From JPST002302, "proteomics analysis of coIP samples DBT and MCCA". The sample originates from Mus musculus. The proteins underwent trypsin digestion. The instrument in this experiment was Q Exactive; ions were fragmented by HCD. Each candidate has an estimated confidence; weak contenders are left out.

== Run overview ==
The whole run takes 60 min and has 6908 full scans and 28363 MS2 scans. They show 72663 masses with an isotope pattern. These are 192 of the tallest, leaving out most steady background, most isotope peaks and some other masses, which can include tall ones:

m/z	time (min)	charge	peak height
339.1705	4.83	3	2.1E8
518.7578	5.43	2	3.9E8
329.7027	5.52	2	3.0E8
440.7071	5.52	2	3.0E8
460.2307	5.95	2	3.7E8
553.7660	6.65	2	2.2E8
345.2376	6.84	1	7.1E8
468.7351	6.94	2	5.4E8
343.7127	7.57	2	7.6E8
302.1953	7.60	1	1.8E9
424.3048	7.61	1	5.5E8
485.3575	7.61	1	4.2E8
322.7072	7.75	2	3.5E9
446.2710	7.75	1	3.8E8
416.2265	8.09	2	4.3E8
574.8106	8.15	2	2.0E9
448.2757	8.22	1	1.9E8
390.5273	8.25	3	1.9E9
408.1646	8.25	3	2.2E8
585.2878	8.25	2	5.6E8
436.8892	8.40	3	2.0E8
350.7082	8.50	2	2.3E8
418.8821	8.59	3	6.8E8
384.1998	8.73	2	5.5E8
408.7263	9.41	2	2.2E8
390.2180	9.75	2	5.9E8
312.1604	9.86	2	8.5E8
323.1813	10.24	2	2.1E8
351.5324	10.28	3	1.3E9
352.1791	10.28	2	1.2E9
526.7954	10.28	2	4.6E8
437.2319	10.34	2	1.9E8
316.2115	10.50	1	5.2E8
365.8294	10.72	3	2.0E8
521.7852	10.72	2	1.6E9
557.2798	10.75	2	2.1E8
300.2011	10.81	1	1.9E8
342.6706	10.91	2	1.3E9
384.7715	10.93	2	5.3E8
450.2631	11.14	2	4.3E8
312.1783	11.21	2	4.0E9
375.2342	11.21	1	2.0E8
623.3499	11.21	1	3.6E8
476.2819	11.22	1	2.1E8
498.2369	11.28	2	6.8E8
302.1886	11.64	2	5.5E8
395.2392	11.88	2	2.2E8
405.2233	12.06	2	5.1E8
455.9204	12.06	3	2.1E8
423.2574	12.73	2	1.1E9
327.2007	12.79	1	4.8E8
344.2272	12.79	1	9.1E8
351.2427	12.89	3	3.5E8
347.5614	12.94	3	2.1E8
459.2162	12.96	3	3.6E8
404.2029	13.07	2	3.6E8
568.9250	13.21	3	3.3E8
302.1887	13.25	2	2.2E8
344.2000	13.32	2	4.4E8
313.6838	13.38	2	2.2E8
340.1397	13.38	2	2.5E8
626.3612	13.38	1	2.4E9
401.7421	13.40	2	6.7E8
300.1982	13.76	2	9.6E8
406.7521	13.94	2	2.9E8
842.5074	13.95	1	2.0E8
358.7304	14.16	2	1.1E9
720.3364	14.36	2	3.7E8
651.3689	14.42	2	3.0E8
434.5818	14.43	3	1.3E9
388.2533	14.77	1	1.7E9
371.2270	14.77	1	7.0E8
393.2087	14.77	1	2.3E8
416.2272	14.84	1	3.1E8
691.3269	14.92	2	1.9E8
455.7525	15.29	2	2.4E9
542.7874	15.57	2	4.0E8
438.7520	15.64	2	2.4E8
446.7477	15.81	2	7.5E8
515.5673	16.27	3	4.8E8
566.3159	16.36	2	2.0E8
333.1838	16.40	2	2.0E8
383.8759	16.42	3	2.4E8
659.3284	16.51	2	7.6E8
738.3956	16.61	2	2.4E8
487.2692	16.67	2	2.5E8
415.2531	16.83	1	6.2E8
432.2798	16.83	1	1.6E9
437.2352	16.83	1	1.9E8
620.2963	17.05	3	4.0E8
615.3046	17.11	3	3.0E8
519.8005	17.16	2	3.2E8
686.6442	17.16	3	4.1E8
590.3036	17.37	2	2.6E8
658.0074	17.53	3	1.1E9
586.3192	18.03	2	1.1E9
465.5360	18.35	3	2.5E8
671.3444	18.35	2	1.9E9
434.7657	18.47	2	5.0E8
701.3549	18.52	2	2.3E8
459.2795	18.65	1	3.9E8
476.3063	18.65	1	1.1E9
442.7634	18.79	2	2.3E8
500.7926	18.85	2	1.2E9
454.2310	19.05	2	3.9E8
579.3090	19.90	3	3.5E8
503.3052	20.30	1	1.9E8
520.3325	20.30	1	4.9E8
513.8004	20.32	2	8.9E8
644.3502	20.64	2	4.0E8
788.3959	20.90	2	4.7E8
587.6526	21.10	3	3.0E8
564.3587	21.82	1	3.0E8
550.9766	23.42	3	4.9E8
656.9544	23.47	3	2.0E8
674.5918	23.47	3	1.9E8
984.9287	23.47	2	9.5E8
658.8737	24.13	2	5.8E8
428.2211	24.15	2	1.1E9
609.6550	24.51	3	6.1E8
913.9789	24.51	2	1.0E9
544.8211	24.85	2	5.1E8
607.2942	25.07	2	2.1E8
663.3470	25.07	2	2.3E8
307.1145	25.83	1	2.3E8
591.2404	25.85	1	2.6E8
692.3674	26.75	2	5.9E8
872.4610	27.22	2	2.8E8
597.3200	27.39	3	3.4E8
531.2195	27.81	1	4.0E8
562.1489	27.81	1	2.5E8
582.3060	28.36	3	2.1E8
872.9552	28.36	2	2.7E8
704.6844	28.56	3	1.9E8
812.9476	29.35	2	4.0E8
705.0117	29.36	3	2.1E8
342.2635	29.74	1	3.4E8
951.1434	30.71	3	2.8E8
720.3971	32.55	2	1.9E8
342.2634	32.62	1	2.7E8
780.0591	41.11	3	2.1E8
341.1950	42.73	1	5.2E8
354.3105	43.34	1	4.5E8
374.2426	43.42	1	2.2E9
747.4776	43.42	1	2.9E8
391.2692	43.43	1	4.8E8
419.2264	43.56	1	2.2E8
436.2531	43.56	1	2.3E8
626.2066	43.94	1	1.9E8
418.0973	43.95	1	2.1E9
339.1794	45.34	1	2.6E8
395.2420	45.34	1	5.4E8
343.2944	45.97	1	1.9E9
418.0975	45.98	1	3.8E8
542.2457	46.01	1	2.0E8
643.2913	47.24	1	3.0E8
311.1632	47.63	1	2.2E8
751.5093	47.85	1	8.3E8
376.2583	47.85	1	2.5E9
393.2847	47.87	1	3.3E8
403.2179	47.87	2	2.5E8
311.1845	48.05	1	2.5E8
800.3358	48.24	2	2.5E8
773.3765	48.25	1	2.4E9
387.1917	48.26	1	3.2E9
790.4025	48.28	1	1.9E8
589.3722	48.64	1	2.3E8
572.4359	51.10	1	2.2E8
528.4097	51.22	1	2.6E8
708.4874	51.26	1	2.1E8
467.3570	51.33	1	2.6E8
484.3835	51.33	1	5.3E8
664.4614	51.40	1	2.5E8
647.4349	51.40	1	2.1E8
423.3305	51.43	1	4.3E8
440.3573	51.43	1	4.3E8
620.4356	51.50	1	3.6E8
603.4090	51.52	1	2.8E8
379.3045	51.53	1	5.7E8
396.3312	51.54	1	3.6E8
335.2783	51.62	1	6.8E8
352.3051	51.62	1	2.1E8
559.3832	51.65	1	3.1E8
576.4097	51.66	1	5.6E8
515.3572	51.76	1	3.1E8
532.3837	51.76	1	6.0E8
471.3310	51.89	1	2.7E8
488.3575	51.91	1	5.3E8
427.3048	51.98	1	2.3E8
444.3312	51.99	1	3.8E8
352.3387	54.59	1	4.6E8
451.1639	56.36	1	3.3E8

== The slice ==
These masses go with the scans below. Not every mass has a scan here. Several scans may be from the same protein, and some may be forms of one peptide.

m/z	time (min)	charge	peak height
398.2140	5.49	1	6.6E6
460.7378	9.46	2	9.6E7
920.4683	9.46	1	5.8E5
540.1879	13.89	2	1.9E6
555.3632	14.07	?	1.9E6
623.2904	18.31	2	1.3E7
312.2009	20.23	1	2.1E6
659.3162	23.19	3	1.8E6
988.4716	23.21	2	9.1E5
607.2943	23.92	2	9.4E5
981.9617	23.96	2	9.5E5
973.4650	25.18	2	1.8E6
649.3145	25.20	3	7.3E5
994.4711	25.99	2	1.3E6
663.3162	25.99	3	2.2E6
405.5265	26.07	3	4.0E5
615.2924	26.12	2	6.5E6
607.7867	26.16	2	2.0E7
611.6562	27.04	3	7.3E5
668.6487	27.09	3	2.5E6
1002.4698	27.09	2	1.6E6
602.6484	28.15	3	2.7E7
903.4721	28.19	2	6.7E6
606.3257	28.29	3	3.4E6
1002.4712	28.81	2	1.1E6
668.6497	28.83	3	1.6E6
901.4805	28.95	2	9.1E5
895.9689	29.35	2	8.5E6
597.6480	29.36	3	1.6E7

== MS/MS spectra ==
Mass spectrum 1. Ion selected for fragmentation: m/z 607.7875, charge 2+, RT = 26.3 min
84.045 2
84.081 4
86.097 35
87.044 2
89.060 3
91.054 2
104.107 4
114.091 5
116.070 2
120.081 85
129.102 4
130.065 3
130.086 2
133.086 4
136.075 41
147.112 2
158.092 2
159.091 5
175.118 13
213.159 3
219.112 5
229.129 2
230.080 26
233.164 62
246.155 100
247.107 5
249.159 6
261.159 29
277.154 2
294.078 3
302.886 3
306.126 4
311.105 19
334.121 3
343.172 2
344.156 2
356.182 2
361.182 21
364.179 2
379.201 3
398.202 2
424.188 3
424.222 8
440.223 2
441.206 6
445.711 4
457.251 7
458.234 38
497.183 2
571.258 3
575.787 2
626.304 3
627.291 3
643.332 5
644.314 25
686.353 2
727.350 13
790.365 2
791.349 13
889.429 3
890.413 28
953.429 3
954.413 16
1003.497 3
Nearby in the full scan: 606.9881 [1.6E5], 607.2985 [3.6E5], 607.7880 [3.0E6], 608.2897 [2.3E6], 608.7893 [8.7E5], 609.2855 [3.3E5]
Candidate: FLYM[Oxidation]WPN[Deamidated]AR (99%)
From: Methylcrotonoyl-CoA carboxylase beta chain, mitochondrial (Mccc2, Q3ULD5)
Peak annotations:
m/z 86.097: immonium L/I
m/z 120.081: immonium F
m/z 136.075: immonium Y
m/z 158.092: y1-NH3
m/z 159.091: immonium W
m/z 175.118: y1
m/z 229.129: y2-NH3
m/z 233.164: a2
m/z 246.155: y2
m/z 249.159: int. LY-CO
m/z 261.159: b2
m/z 277.154: int. LY
m/z 306.126: int. M[Oxidation]W-CO
m/z 311.105: int. YM[Oxidation]
m/z 334.121: int. M[Oxidation]W
m/z 343.172: y3-H2O
m/z 344.156: y3-NH3
m/z 361.182: y3
m/z 424.188: int. LYM[Oxidation]
m/z 424.222: b3
m/z 440.223: y4-H2O
m/z 441.206: y4-NH3
m/z 458.234: y4
m/z 497.183: int. YM[Oxidation]W
m/z 571.258: b4
m/z 575.787: prec-CH4SO 2+
m/z 627.291: y5-NH3
m/z 644.314: y5
m/z 727.350: y6-CH4SO
m/z 791.349: y6
m/z 890.413: y7-CH4SO
m/z 954.413: y7
m/z 1003.497: y8-CH4SO

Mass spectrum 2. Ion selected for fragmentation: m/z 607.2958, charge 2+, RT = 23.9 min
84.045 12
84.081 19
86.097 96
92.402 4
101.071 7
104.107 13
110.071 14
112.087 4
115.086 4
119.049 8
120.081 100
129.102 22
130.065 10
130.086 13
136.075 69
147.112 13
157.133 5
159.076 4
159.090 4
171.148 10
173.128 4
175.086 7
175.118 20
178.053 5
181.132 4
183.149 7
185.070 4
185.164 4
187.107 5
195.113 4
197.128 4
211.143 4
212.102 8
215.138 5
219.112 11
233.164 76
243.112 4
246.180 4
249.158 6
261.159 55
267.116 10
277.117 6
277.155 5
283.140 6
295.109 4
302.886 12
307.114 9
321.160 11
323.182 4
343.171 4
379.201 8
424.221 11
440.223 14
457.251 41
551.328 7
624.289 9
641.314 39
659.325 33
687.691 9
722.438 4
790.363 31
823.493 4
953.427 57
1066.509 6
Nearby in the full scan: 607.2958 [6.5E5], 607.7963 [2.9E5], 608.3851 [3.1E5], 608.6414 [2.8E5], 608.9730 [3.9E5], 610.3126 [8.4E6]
Relative to scan 1, the neutral mass is about 0.98 Da lighter. Shared peaks include that scan's b2, b3 and y1. Moved by the same mass: that scan's y4 to 457.251, y6 to 790.363, y7 to 953.427.
Candidate: FLYMW[Oxidation]PNAR (75%)
From: Methylcrotonoyl-CoA carboxylase beta chain, mitochondrial (Mccc2, Q3ULD5), if the peptide is right
Peak annotations:
m/z 86.097: immonium L/I
m/z 112.087: immonium R-NH3
m/z 120.081: immonium F
m/z 136.075: immonium Y
m/z 159.090: immonium W
m/z 175.118: y1
m/z 212.102: int. PN
m/z 233.164: a2
m/z 249.158: int. LY-CO
m/z 261.159: b2
m/z 267.116: int. YM-CO
m/z 277.155: int. LY
m/z 283.140: int. PNA
m/z 295.109: int. YM
m/z 343.171: y3-NH3
m/z 424.221: b3
m/z 440.223: y4-NH3
m/z 457.251: y4
m/z 659.325: y5
m/z 790.363: y6
m/z 953.427: y7
m/z 1066.509: y8

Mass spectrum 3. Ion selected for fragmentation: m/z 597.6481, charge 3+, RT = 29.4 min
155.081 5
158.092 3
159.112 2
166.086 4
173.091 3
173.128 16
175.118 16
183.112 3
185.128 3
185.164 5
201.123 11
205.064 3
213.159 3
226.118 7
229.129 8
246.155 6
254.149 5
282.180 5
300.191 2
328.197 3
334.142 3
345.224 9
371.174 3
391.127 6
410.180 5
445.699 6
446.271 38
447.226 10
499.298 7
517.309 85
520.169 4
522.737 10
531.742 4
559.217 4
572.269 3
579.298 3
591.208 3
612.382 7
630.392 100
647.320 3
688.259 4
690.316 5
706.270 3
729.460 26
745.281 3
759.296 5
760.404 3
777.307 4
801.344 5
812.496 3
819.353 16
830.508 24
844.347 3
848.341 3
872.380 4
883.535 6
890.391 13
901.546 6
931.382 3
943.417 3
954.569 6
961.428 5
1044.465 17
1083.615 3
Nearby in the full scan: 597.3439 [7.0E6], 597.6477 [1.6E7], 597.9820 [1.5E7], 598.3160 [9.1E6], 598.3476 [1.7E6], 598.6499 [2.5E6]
Candidate: ISVM[Oxidation]GGEQ[Deamidated]AATVLATVAR (98%)
From: Methylcrotonoyl-CoA carboxylase beta chain, mitochondrial (Mccc2, Q3ULD5)
Peak annotations:
m/z 155.081: int. AT-H2O
m/z 158.092: y1-NH3
m/z 173.091: int. AT
m/z 173.128: a2
m/z 175.118: y1
m/z 183.112: b2-H2O
m/z 185.128: int. LA
m/z 185.164: int. VL-CO
m/z 201.123: b2
m/z 205.064: int. M[Oxidation]G
m/z 213.159: int. VL
m/z 229.129: y2-NH3
m/z 246.155: y2
m/z 282.180: b3-H2O
m/z 300.191: b3
m/z 328.197: y3-NH3
m/z 334.142: int. SVM[Oxidation]
m/z 345.224: y3
m/z 391.127: int. M[Oxidation]GGE
m/z 446.271: y4
m/z 447.226: b4
m/z 499.298: y5-H2O
m/z 517.309: y5
m/z 612.382: y6-H2O
m/z 630.392: y6
m/z 690.316: b7
m/z 729.460: y7
m/z 801.344: b8-H2O
m/z 812.496: y8-H2O
m/z 819.353: b8
m/z 830.508: y8
m/z 872.380: b9-H2O
m/z 883.535: y9-H2O
m/z 890.391: b9
m/z 901.546: y9
m/z 943.417: b10-H2O
m/z 954.569: y10-H2O
m/z 961.428: b10
m/z 1044.465: b11-H2O
m/z 1083.615: y11-H2O

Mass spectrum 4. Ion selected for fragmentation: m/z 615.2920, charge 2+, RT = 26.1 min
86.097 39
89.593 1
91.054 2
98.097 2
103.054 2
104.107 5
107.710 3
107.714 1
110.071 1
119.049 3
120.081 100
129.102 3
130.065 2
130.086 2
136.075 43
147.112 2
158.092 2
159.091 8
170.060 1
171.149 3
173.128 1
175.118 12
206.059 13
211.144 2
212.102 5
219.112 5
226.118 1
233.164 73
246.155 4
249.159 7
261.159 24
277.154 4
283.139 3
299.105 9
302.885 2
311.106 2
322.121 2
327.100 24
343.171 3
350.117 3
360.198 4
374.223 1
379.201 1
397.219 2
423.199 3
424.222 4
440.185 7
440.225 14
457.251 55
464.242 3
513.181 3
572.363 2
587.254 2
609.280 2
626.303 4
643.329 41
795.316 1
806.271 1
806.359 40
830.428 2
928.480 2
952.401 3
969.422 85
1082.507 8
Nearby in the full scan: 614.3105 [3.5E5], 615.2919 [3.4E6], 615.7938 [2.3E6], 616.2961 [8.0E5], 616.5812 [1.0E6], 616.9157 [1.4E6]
Against scan 1, the neutral mass is about 15.01 Da heavier. Recurring here: scan 1's b2, b3, y1 and y2. Shifted by that mass: scan 1's y6 to 806.359, y7 to 969.422.
Candidate: FLYM[Dioxidation]WPNAR (90%)
From: Methylcrotonoyl-CoA carboxylase beta chain, mitochondrial (Mccc2, Q3ULD5)
Peak annotations:
m/z 86.097: immonium L/I
m/z 120.081: immonium F
m/z 136.075: immonium Y
m/z 158.092: y1-NH3
m/z 159.091: immonium W
m/z 175.118: y1
m/z 212.102: int. PN
m/z 233.164: a2
m/z 246.155: y2
m/z 249.159: int. LY-CO
m/z 261.159: b2
m/z 277.154: int. LY
m/z 283.139: int. PNA
m/z 299.105: int. YM[Dioxidation]-CO
m/z 322.121: int. M[Dioxidation]W-CO
m/z 327.100: int. YM[Dioxidation]
m/z 343.171: y3-NH3
m/z 350.117: int. M[Dioxidation]W
m/z 360.198: y3
m/z 424.222: b3
m/z 440.185: int. LYM[Dioxidation]
m/z 440.225: y4-NH3
m/z 457.251: y4
m/z 513.181: int. YM[Dioxidation]W
m/z 587.254: b4
m/z 626.303: y5-NH3
m/z 643.329: y5
m/z 806.359: y6
m/z 952.401: y7-NH3
m/z 969.422: y7
m/z 1082.507: y8

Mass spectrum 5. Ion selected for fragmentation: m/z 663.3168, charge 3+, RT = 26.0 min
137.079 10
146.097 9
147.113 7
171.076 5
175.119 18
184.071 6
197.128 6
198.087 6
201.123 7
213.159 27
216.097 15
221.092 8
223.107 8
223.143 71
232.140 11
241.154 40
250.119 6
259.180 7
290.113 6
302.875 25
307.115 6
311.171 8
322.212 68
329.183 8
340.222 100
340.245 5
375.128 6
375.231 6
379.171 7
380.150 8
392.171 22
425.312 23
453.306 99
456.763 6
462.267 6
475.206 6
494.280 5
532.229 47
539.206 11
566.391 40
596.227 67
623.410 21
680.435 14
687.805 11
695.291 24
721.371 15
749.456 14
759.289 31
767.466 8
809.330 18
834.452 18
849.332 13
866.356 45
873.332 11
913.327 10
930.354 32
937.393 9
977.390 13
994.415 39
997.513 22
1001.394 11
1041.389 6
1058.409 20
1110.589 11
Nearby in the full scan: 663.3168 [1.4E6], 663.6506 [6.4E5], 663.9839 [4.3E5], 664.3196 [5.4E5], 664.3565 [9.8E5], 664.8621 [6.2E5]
Candidate: [Delta:H(2)C(2)]-ITVIIGGSYGAGNYGM[Oxidation]C[Carbamidomethyl]GR (90%)
From: Methylcrotonoyl-CoA carboxylase beta chain, mitochondrial (Mccc2, Q3ULD5)
Peak annotations:
m/z 175.119: y1
m/z 201.123: int. TV
m/z 213.159: a2
m/z 221.092: int. YG
m/z 223.143: b2-H2O
m/z 232.140: y2
m/z 241.154: b2
m/z 322.212: b3-H2O
m/z 340.222: b3
m/z 380.150: y6 2+
m/z 392.171: y3
m/z 425.312: a4
m/z 453.306: b4
m/z 475.206: y4-CH4SO
m/z 532.229: y5-CH4SO
m/z 539.206: y4
m/z 566.391: b5
m/z 596.227: y5
m/z 623.410: b6
m/z 680.435: b7
m/z 695.291: y6-CH4SO
m/z 749.456: b8-H2O
m/z 759.289: y6
m/z 767.466: b8
m/z 809.330: y7-CH4SO
m/z 866.356: y8-CH4SO
m/z 873.332: y7
m/z 913.327: y8-NH3
m/z 930.354: y8
m/z 937.393: y9-CH4SO
m/z 994.415: y10-CH4SO
m/z 1001.394: y9
m/z 1041.389: y10-NH3
m/z 1058.409: y10

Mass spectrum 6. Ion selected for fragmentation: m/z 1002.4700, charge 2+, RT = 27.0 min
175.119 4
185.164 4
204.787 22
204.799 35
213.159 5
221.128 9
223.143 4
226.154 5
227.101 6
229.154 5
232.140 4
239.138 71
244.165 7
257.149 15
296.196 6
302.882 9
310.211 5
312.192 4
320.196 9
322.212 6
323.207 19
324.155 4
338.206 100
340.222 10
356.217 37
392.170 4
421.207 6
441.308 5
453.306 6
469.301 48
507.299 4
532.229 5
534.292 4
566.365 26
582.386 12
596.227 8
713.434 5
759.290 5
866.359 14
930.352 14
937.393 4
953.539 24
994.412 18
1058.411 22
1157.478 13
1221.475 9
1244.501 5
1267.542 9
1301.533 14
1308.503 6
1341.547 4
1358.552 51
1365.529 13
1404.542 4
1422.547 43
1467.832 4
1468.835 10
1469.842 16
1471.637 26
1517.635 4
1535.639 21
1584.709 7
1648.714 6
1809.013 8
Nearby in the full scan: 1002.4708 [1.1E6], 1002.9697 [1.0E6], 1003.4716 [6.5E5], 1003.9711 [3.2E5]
Against scan 5, the neutral mass is about 16.00 Da heavier. The peaks in common include scan 5's y1, y2, y3, y5, y6, y8 and y10. Moved by the same mass: that scan's b2 to 257.149, b3 to 356.217, b4 to 469.301, b5 to 582.386.
Candidate: [Acetyl]-ITVIIGGSYGAGNYGM[Oxidation]C[Carbamidomethyl]GR (90%)
From: Methylcrotonoyl-CoA carboxylase beta chain, mitochondrial (Mccc2, Q3ULD5)
Peak annotations:
m/z 175.119: y1
m/z 185.164: int. VI-CO
m/z 213.159: int. VI
m/z 229.154: a2
m/z 232.140: y2
m/z 239.138: b2-H2O
m/z 257.149: b2
m/z 338.206: b3-H2O
m/z 356.217: b3
m/z 392.170: y3
m/z 441.308: a4
m/z 469.301: b4
m/z 532.229: y5-CH4SO
m/z 582.386: b5
m/z 596.227: y5
m/z 759.290: y6
m/z 866.359: y8-CH4SO
m/z 930.352: y8
m/z 937.393: y9-CH4SO
m/z 994.412: y10-CH4SO
m/z 1058.411: y10
m/z 1157.478: y11-CH4SO
m/z 1221.475: y11
m/z 1244.501: y12-CH4SO
m/z 1301.533: y13-CH4SO
m/z 1308.503: y12
m/z 1358.552: y14-CH4SO
m/z 1365.529: y13
m/z 1404.542: y14-H2O
m/z 1422.547: y14
m/z 1471.637: y15-CH4SO
m/z 1517.635: y15-H2O
m/z 1535.639: y15
m/z 1584.709: y16-CH4SO
m/z 1648.714: y16

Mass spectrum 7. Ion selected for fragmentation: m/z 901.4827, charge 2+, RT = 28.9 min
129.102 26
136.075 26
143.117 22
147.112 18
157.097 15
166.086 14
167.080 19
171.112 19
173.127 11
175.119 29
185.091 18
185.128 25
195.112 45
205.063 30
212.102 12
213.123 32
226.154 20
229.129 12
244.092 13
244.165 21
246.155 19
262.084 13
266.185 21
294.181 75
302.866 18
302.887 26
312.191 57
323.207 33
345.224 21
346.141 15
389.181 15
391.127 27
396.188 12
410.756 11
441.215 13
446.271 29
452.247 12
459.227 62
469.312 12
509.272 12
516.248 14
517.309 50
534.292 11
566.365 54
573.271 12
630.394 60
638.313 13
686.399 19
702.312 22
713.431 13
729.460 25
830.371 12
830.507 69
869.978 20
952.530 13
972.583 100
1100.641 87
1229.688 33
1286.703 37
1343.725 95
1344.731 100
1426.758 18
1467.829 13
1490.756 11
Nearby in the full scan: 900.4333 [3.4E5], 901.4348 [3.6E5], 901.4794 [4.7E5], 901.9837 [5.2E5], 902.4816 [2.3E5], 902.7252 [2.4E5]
Compared with scan 3, this peptide measures about 11.03 Da heavier. Recurring here: scan 3's y1, y2, y3, y4, y5, y6, y7 and y8. Moved by the same mass: that scan's b8 to 830.371.
Candidate: [Formyl]-ISVMGGEQAATVLATVAR (55%); alternatively IS[Formyl]VMGGEQAATVLATVAR (15%)
From: Methylcrotonoyl-CoA carboxylase beta chain, mitochondrial (Mccc2, Q3ULD5), if the peptide is right
Peak annotations for the leading candidate:
m/z 143.117: int. VA-CO
m/z 171.112: int. VA
m/z 175.119: y1
m/z 185.128: int. LA
m/z 229.129: y2-NH3
m/z 244.092: int. GGE
m/z 246.155: y2
m/z 345.224: y3
m/z 441.215: b4-H2O
m/z 446.271: y4
m/z 459.227: b4
m/z 516.248: b5
m/z 517.309: y5
m/z 573.271: b6
m/z 630.394: y6
m/z 702.312: b7
m/z 729.460: y7
m/z 830.371: b8
m/z 830.507: y8
m/z 972.583: y10
m/z 1100.641: y11
m/z 1229.688: y12
m/z 1286.703: y13
m/z 1343.725: y14
m/z 1344.731: y14 13C

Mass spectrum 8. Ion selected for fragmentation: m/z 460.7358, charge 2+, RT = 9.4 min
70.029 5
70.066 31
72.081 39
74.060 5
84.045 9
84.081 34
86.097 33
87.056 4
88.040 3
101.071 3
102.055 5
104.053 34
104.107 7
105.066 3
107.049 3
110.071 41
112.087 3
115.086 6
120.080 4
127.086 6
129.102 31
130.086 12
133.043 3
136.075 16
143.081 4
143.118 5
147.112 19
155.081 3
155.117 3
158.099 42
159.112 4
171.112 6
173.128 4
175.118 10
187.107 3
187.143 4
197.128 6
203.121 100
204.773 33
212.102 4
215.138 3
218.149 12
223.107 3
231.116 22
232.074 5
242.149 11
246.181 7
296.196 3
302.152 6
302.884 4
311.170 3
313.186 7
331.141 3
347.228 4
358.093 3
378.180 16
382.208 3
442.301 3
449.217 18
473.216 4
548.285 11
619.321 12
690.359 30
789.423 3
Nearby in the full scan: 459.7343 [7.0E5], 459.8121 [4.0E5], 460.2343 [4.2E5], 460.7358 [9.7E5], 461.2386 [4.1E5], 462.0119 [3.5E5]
Candidate: MVAAVAC[Carbamidomethyl]AK (99%)
From: Methylcrotonoyl-CoA carboxylase beta chain, mitochondrial (Mccc2, Q3ULD5)
Peak annotations:
m/z 72.081: immonium V
m/z 84.081: immonium K-NH3
m/z 104.053: immonium M
m/z 115.086: int. AA-CO
m/z 129.102: y1-H2O
m/z 130.086: y1-NH3
m/z 133.043: immonium C(cam)
m/z 143.081: int. AA
m/z 143.118: int. VA-CO
m/z 147.112: y1
m/z 171.112: int. VA
m/z 203.121: a2
m/z 218.149: y2
m/z 231.116: b2
m/z 232.074: int. AC[Carbamidomethyl]
m/z 242.149: int. VAA
m/z 302.152: b3
m/z 313.186: int. AAVA
m/z 331.141: int. VAC[Carbamidomethyl]
m/z 378.180: y3
m/z 449.217: y4
m/z 548.285: y5
m/z 619.321: y6
m/z 690.359: y7
m/z 789.423: y8

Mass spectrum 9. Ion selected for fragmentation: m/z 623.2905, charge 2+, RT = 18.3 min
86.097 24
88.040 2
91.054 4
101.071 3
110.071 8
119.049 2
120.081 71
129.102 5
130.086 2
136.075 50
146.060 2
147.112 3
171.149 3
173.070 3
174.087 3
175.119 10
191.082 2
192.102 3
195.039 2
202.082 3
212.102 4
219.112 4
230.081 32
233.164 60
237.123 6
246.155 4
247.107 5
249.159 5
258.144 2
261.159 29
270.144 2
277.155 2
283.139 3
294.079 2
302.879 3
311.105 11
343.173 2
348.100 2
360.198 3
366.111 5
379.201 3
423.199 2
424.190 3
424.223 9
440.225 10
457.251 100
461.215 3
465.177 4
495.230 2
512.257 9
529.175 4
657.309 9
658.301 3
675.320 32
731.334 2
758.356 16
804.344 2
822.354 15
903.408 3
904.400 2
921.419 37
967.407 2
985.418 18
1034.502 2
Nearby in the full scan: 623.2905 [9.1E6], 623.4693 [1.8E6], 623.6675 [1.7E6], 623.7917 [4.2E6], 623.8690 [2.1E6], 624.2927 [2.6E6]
Relative to scan 4, this peptide measures about 16.00 Da heavier. Shared peaks include scan 4's b2, b3, y1, y2, y3 and y4. Moved by the same mass: scan 4's y6 to 822.354, y7 to 985.418.
Candidate: FLYM[Oxidation]W[Dioxidation]PNAR (90%)
From: Methylcrotonoyl-CoA carboxylase beta chain, mitochondrial (Mccc2, Q3ULD5)
Peak annotations:
m/z 86.097: immonium L/I
m/z 120.081: immonium F
m/z 136.075: immonium Y
m/z 175.119: y1
m/z 212.102: int. PN
m/z 233.164: a2
m/z 246.155: y2
m/z 249.159: int. LY-CO
m/z 261.159: b2
m/z 277.155: int. LY
m/z 283.139: int. PNA
m/z 311.105: int. YM[Oxidation]
m/z 343.173: y3-NH3
m/z 360.198: y3
m/z 366.111: int. M[Oxidation]W[Dioxidation]
m/z 424.190: int. LYM[Oxidation]
m/z 424.223: b3
m/z 440.225: y4-NH3
m/z 457.251: y4
m/z 529.175: int. YM[Oxidation]W[Dioxidation]
m/z 675.320: y5
m/z 758.356: y6-CH4SO
m/z 822.354: y6
m/z 921.419: y7-CH4SO
m/z 985.418: y7
m/z 1034.502: y8-CH4SO

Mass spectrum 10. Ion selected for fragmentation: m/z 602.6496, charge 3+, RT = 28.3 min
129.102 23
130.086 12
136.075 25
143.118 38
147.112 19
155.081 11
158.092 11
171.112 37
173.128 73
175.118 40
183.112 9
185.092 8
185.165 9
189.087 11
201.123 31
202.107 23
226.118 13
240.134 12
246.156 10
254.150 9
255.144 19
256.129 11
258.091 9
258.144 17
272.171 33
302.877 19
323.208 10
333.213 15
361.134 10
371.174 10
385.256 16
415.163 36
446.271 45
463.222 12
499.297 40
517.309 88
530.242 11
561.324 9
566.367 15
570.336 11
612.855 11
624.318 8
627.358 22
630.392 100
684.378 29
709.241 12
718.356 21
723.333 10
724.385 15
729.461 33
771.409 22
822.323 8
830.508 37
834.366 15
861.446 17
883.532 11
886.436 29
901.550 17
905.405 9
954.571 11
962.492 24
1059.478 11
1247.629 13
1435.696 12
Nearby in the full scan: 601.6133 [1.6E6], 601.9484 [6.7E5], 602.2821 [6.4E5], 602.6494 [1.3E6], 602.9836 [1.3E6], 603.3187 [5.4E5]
Compared with scan 3, the neutral mass is about 15.00 Da heavier. Recurring here: scan 3's y1, y2, y4, y5, y6, y7, y8 and y9. Moved by the same mass: scan 3's b8 to 834.366, b9 to 905.405.
Candidate: ISVM[Dioxidation]GGEQAATVLATVAR (90%)
From: Methylcrotonoyl-CoA carboxylase beta chain, mitochondrial (Mccc2, Q3ULD5)
Peak annotations:
m/z 143.118: int. VA-CO
m/z 158.092: y1-NH3
m/z 171.112: int. VA
m/z 173.128: a2
m/z 175.118: y1
m/z 183.112: b2-H2O
m/z 201.123: b2
m/z 246.156: y2
m/z 446.271: y4
m/z 463.222: b4
m/z 499.297: y5-H2O
m/z 517.309: y5
m/z 630.392: y6
m/z 729.461: y7
m/z 830.508: y8
m/z 834.366: b8
m/z 883.532: y9-H2O
m/z 901.550: y9
m/z 905.405: b9
m/z 954.571: y10-H2O
m/z 1059.478: b11-H2O

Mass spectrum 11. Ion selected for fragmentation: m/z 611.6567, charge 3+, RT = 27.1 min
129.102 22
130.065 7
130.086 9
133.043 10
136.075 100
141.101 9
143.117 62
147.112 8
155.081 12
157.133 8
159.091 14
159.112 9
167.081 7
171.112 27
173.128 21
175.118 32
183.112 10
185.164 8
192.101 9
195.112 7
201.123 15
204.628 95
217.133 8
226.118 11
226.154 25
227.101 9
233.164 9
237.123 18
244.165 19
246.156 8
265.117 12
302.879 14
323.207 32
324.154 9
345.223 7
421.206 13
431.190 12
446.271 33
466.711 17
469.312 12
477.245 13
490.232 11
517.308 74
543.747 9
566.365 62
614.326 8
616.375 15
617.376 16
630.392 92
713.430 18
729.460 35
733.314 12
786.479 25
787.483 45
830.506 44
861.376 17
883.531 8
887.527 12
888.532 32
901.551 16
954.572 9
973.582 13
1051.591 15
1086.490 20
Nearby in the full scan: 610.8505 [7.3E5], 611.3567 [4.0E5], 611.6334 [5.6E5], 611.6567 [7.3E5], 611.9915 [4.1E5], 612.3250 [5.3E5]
Relative to scan 3, this peptide measures about 42.03 Da heavier. Shared peaks include that scan's y2, y3, y4, y5, y6, y7, y8 and y9. Moved by the same mass: that scan's b8 to 861.376.
Candidate: [Carbamyl]-ISVM[Oxidation]GGEQAATVLATVAR (50%)
From: Methylcrotonoyl-CoA carboxylase beta chain, mitochondrial (Mccc2, Q3ULD5), if the peptide is right
Peak annotations:
m/z 129.102: a1
m/z 175.118: y1
m/z 226.118: b2-H2O
m/z 246.156: y2
m/z 345.223: y3
m/z 446.271: y4
m/z 490.232: b4
m/z 517.308: y5
m/z 630.392: y6
m/z 729.460: y7
m/z 733.314: b7
m/z 830.506: y8
m/z 861.376: b8
m/z 883.531: y9-H2O
m/z 901.551: y9
m/z 954.572: y10-H2O
m/z 1086.490: b11-H2O

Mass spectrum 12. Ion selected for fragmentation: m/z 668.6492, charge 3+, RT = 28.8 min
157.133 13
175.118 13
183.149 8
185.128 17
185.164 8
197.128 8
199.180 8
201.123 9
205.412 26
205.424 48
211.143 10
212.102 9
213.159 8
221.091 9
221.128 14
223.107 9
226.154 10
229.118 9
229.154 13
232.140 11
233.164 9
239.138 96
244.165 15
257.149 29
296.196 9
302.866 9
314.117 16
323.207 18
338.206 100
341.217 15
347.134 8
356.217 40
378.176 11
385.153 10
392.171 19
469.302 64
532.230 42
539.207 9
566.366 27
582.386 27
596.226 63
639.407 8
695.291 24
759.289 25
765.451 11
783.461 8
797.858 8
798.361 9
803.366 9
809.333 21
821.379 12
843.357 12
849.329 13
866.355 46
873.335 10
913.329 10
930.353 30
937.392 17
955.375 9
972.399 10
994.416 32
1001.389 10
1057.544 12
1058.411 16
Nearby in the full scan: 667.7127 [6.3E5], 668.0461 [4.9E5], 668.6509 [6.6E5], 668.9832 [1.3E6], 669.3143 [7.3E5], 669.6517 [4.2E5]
Same neutral mass as scan 6, at another charge, but 2 min later. Recurring here: scan 6's b5, y1, y2, y3, y5, y6, y8 and y10.
Candidate: [Acetyl]-ITVIIGGSYGAGNYGM[Oxidation]C[Carbamidomethyl]GR (90%)
From: Methylcrotonoyl-CoA carboxylase beta chain, mitochondrial (Mccc2, Q3ULD5)
Peak annotations:
m/z 175.118: y1
m/z 185.164: int. VI-CO
m/z 201.123: int. TV
m/z 213.159: int. VI
m/z 221.091: int. YG
m/z 229.154: a2
m/z 232.140: y2
m/z 239.138: b2-H2O
m/z 257.149: b2
m/z 338.206: b3-H2O
m/z 341.217: int. IIGG
m/z 356.217: b3
m/z 392.171: y3
m/z 469.302: b4
m/z 532.230: y5-CH4SO
m/z 539.207: y4
m/z 582.386: b5
m/z 596.226: y5
m/z 639.407: b6
m/z 695.291: y6-CH4SO
m/z 759.289: y6
m/z 765.451: b8-H2O
m/z 783.461: b8
m/z 809.333: y7-CH4SO
m/z 866.355: y8-CH4SO
m/z 873.335: y7
m/z 913.329: y8-NH3
m/z 930.353: y8
m/z 937.392: y9-CH4SO
m/z 994.416: y10-CH4SO
m/z 1001.389: y9
m/z 1058.411: y10

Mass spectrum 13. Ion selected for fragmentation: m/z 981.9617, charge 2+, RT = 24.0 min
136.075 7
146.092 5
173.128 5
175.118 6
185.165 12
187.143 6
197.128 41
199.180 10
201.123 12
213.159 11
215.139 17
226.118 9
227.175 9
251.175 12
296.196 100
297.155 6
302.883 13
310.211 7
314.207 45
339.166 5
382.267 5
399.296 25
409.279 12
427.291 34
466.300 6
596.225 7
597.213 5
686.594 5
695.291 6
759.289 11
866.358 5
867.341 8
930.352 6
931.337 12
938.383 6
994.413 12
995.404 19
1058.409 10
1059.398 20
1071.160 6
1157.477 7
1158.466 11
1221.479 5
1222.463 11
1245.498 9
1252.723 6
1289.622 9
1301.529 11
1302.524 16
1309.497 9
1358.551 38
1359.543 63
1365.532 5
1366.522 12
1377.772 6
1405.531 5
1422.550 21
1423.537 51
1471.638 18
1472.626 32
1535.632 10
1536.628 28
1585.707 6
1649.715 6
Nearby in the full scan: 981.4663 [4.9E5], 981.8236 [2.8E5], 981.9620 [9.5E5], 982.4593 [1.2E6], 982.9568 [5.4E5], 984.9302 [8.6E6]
Against scan 5, the neutral mass is about 25.02 Da lighter. Recurring here: scan 5's y1, y5 and y6.
Candidate: ITVIIGGSYGAGN[Deamidated]YGM[Oxidation]C[Carbamidomethyl]GR (85%)
From: Methylcrotonoyl-CoA carboxylase beta chain, mitochondrial (Mccc2, Q3ULD5)
Peak annotations:
m/z 136.075: immonium Y
m/z 173.128: int. TV-CO
m/z 175.118: y1
m/z 185.165: int. VI-CO
m/z 187.143: a2
m/z 197.128: b2-H2O
m/z 199.180: int. II-CO
m/z 201.123: int. TV
m/z 213.159: int. VI
m/z 215.139: b2
m/z 227.175: int. II
m/z 296.196: b3-H2O
m/z 314.207: b3
m/z 399.296: a4
m/z 409.279: b4-H2O
m/z 427.291: b4
m/z 596.225: y5
m/z 695.291: y6-CH4SO
m/z 759.289: y6
m/z 867.341: y8-CH4SO
m/z 931.337: y8
m/z 938.383: y9-CH4SO
m/z 995.404: y10-CH4SO
m/z 1059.398: y10
m/z 1158.466: y11-CH4SO
m/z 1222.463: y11
m/z 1245.498: y12-CH4SO
m/z 1302.524: y13-CH4SO
m/z 1309.497: y12
m/z 1359.543: y14-CH4SO
m/z 1366.522: y13
m/z 1405.531: y14-H2O
m/z 1423.537: y14
m/z 1472.626: y15-CH4SO
m/z 1536.628: y15
m/z 1585.707: y16-CH4SO
m/z 1649.715: y16

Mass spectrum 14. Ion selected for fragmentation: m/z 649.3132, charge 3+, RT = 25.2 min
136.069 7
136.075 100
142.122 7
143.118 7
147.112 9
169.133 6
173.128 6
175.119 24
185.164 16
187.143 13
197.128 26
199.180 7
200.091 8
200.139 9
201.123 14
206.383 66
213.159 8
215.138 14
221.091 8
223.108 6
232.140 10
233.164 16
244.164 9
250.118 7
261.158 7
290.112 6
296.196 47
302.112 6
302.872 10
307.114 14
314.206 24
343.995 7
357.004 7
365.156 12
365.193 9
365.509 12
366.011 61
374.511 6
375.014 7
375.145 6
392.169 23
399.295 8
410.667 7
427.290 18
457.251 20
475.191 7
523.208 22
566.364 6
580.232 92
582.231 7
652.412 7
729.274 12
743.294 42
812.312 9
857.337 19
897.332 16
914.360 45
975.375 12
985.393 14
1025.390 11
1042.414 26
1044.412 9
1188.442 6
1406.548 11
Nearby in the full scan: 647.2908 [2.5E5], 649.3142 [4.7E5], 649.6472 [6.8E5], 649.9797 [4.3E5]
Relative to scan 13, this peptide measures about 16.99 Da lighter. The peaks in common include that scan's b2, b3, b4 and y1. Shifted by that mass: that scan's y8 to 914.360, y10 to 1042.414, y14 to 1406.548.
Candidate: ITVIIGGSYGAGNYGMC[Carbamidomethyl]GR (99%)
From: Methylcrotonoyl-CoA carboxylase beta chain, mitochondrial (Mccc2, Q3ULD5)
Peak annotations:
m/z 136.075: immonium Y
m/z 173.128: int. TV-CO
m/z 175.119: y1
m/z 185.164: int. VI-CO
m/z 187.143: a2
m/z 197.128: b2-H2O
m/z 201.123: int. TV
m/z 213.159: int. VI
m/z 215.138: b2
m/z 221.091: int. YG
m/z 232.140: y2
m/z 296.196: b3-H2O
m/z 314.206: b3
m/z 375.145: y3-NH3
m/z 392.169: y3
m/z 399.295: a4
m/z 427.290: b4
m/z 523.208: y4
m/z 580.232: y5
m/z 743.294: y6
m/z 857.337: y7
m/z 897.332: y8-NH3
m/z 914.360: y8
m/z 985.393: y9
m/z 1025.390: y10-NH3
m/z 1042.414: y10
m/z 1188.442: y11-NH3
m/z 1406.548: y14

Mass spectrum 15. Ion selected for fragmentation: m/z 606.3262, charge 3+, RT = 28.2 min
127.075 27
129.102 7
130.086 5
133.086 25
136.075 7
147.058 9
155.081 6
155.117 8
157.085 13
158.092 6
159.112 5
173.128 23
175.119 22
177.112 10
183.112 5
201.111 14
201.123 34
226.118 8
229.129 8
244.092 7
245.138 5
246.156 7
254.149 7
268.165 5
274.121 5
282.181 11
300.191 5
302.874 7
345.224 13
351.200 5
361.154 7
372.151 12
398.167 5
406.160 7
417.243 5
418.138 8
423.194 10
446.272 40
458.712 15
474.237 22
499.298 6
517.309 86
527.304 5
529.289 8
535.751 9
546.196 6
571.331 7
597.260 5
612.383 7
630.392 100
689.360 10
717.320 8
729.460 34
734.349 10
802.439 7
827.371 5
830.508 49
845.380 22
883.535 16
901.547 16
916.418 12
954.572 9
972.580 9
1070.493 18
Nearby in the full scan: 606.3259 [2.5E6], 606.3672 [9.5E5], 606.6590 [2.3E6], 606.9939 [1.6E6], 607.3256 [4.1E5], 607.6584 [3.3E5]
Candidate: unidentified

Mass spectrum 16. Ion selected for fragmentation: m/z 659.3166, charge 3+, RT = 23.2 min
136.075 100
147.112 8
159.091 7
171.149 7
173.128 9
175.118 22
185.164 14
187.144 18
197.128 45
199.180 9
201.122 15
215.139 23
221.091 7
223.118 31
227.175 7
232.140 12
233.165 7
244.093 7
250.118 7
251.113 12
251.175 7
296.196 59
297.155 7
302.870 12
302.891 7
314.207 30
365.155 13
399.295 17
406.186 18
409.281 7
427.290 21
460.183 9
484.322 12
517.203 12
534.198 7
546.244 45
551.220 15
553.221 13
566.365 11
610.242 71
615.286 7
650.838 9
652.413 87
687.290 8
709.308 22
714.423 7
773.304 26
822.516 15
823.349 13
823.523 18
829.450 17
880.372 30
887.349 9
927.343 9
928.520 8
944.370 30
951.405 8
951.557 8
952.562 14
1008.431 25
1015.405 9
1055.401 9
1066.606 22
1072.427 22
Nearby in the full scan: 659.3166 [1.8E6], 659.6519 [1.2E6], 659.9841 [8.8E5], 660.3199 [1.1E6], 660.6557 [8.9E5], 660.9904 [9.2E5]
Against scan 13, this peptide measures about 13.02 Da heavier. Shared peaks include scan 13's b2, b3, b4 and y1. Moved by the same mass: that scan's y8 to 944.370, y10 to 1072.427.
Candidate: ITVIIGGSYGAGNYGM[Oxidation]C[Propionamide]GR (90%)
From: Methylcrotonoyl-CoA carboxylase beta chain, mitochondrial (Mccc2, Q3ULD5)
Peak annotations:
m/z 136.075: immonium Y
m/z 173.128: int. TV-CO
m/z 175.118: y1
m/z 187.144: a2
m/z 197.128: b2-H2O
m/z 199.180: int. II-CO
m/z 201.122: int. TV
m/z 215.139: b2
m/z 221.091: int. YG
m/z 227.175: int. II
m/z 232.140: y2
m/z 296.196: b3-H2O
m/z 314.207: b3
m/z 399.295: a4
m/z 406.186: y3
m/z 409.281: b4-H2O
m/z 427.290: b4
m/z 546.244: y5-CH4SO
m/z 553.221: y4
m/z 610.242: y5
m/z 709.308: y6-CH4SO
m/z 773.304: y6
m/z 823.349: y7-CH4SO
m/z 880.372: y8-CH4SO
m/z 887.349: y7
m/z 927.343: y8-NH3
m/z 944.370: y8
m/z 951.405: y9-CH4SO
m/z 1008.431: y10-CH4SO
m/z 1015.405: y9
m/z 1055.401: y10-NH3
m/z 1072.427: y10

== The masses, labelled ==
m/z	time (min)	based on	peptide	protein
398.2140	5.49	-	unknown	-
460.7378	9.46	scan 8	MVAAVAC[Carbamidomethyl]AK	Mccc2
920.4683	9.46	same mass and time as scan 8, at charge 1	MVAAVAC[Carbamidomethyl]AK	Mccc2
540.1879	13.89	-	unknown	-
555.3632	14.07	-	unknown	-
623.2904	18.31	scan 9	FLYM[Oxidation]W[Dioxidation]PNAR	Mccc2
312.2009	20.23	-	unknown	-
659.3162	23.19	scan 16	ITVIIGGSYGAGNYGM[Oxidation]C[Propionamide]GR	Mccc2
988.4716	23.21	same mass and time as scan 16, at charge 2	ITVIIGGSYGAGNYGM[Oxidation]C[Propionamide]GR	Mccc2
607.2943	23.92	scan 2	FLYMW[Oxidation]PNAR (uncertain)	Mccc2, if the peptide is right
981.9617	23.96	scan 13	ITVIIGGSYGAGN[Deamidated]YGM[Oxidation]C[Carbamidomethyl]GR	Mccc2
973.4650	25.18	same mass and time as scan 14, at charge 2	ITVIIGGSYGAGNYGMC[Carbamidomethyl]GR	Mccc2
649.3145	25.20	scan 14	ITVIIGGSYGAGNYGMC[Carbamidomethyl]GR	Mccc2
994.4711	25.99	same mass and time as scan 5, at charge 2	[Delta:H(2)C(2)]-ITVIIGGSYGAGNYGM[Oxidation]C[Carbamidomethyl]GR	Mccc2
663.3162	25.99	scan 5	[Delta:H(2)C(2)]-ITVIIGGSYGAGNYGM[Oxidation]C[Carbamidomethyl]GR	Mccc2
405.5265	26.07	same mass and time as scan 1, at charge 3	FLYM[Oxidation]WPN[Deamidated]AR	Mccc2
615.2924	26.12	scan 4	FLYM[Dioxidation]WPNAR	Mccc2
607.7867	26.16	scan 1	FLYM[Oxidation]WPN[Deamidated]AR	Mccc2
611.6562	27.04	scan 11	[Carbamyl]-ISVM[Oxidation]GGEQAATVLATVAR (uncertain)	Mccc2, if the peptide is right
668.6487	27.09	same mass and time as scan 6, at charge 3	[Acetyl]-ITVIIGGSYGAGNYGM[Oxidation]C[Carbamidomethyl]GR	Mccc2
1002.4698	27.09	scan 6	[Acetyl]-ITVIIGGSYGAGNYGM[Oxidation]C[Carbamidomethyl]GR	Mccc2
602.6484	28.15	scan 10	ISVM[Dioxidation]GGEQAATVLATVAR	Mccc2
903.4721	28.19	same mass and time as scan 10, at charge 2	ISVM[Dioxidation]GGEQAATVLATVAR	Mccc2
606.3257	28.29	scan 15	unknown	-
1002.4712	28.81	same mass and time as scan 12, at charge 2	[Acetyl]-ITVIIGGSYGAGNYGM[Oxidation]C[Carbamidomethyl]GR	Mccc2
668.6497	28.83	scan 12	[Acetyl]-ITVIIGGSYGAGNYGM[Oxidation]C[Carbamidomethyl]GR	Mccc2
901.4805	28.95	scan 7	[Formyl]-ISVMGGEQAATVLATVAR (uncertain)	Mccc2, if the peptide is right
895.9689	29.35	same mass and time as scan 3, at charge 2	ISVM[Oxidation]GGEQ[Deamidated]AATVLATVAR	Mccc2
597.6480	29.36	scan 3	ISVM[Oxidation]GGEQ[Deamidated]AATVLATVAR	Mccc2

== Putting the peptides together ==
- Scans 1, 3, 4, 5, 6, 8, 9, 10, 12, 13, 14 and 16: 4 peptides of Methylcrotonoyl-CoA carboxylase beta chain, mitochondrial (Mccc2, Q3ULD5). These scans cover residues 425-433, 437-455 and 461-487 of its 563 residues. Scans 2, 7 and 11 may belong here too.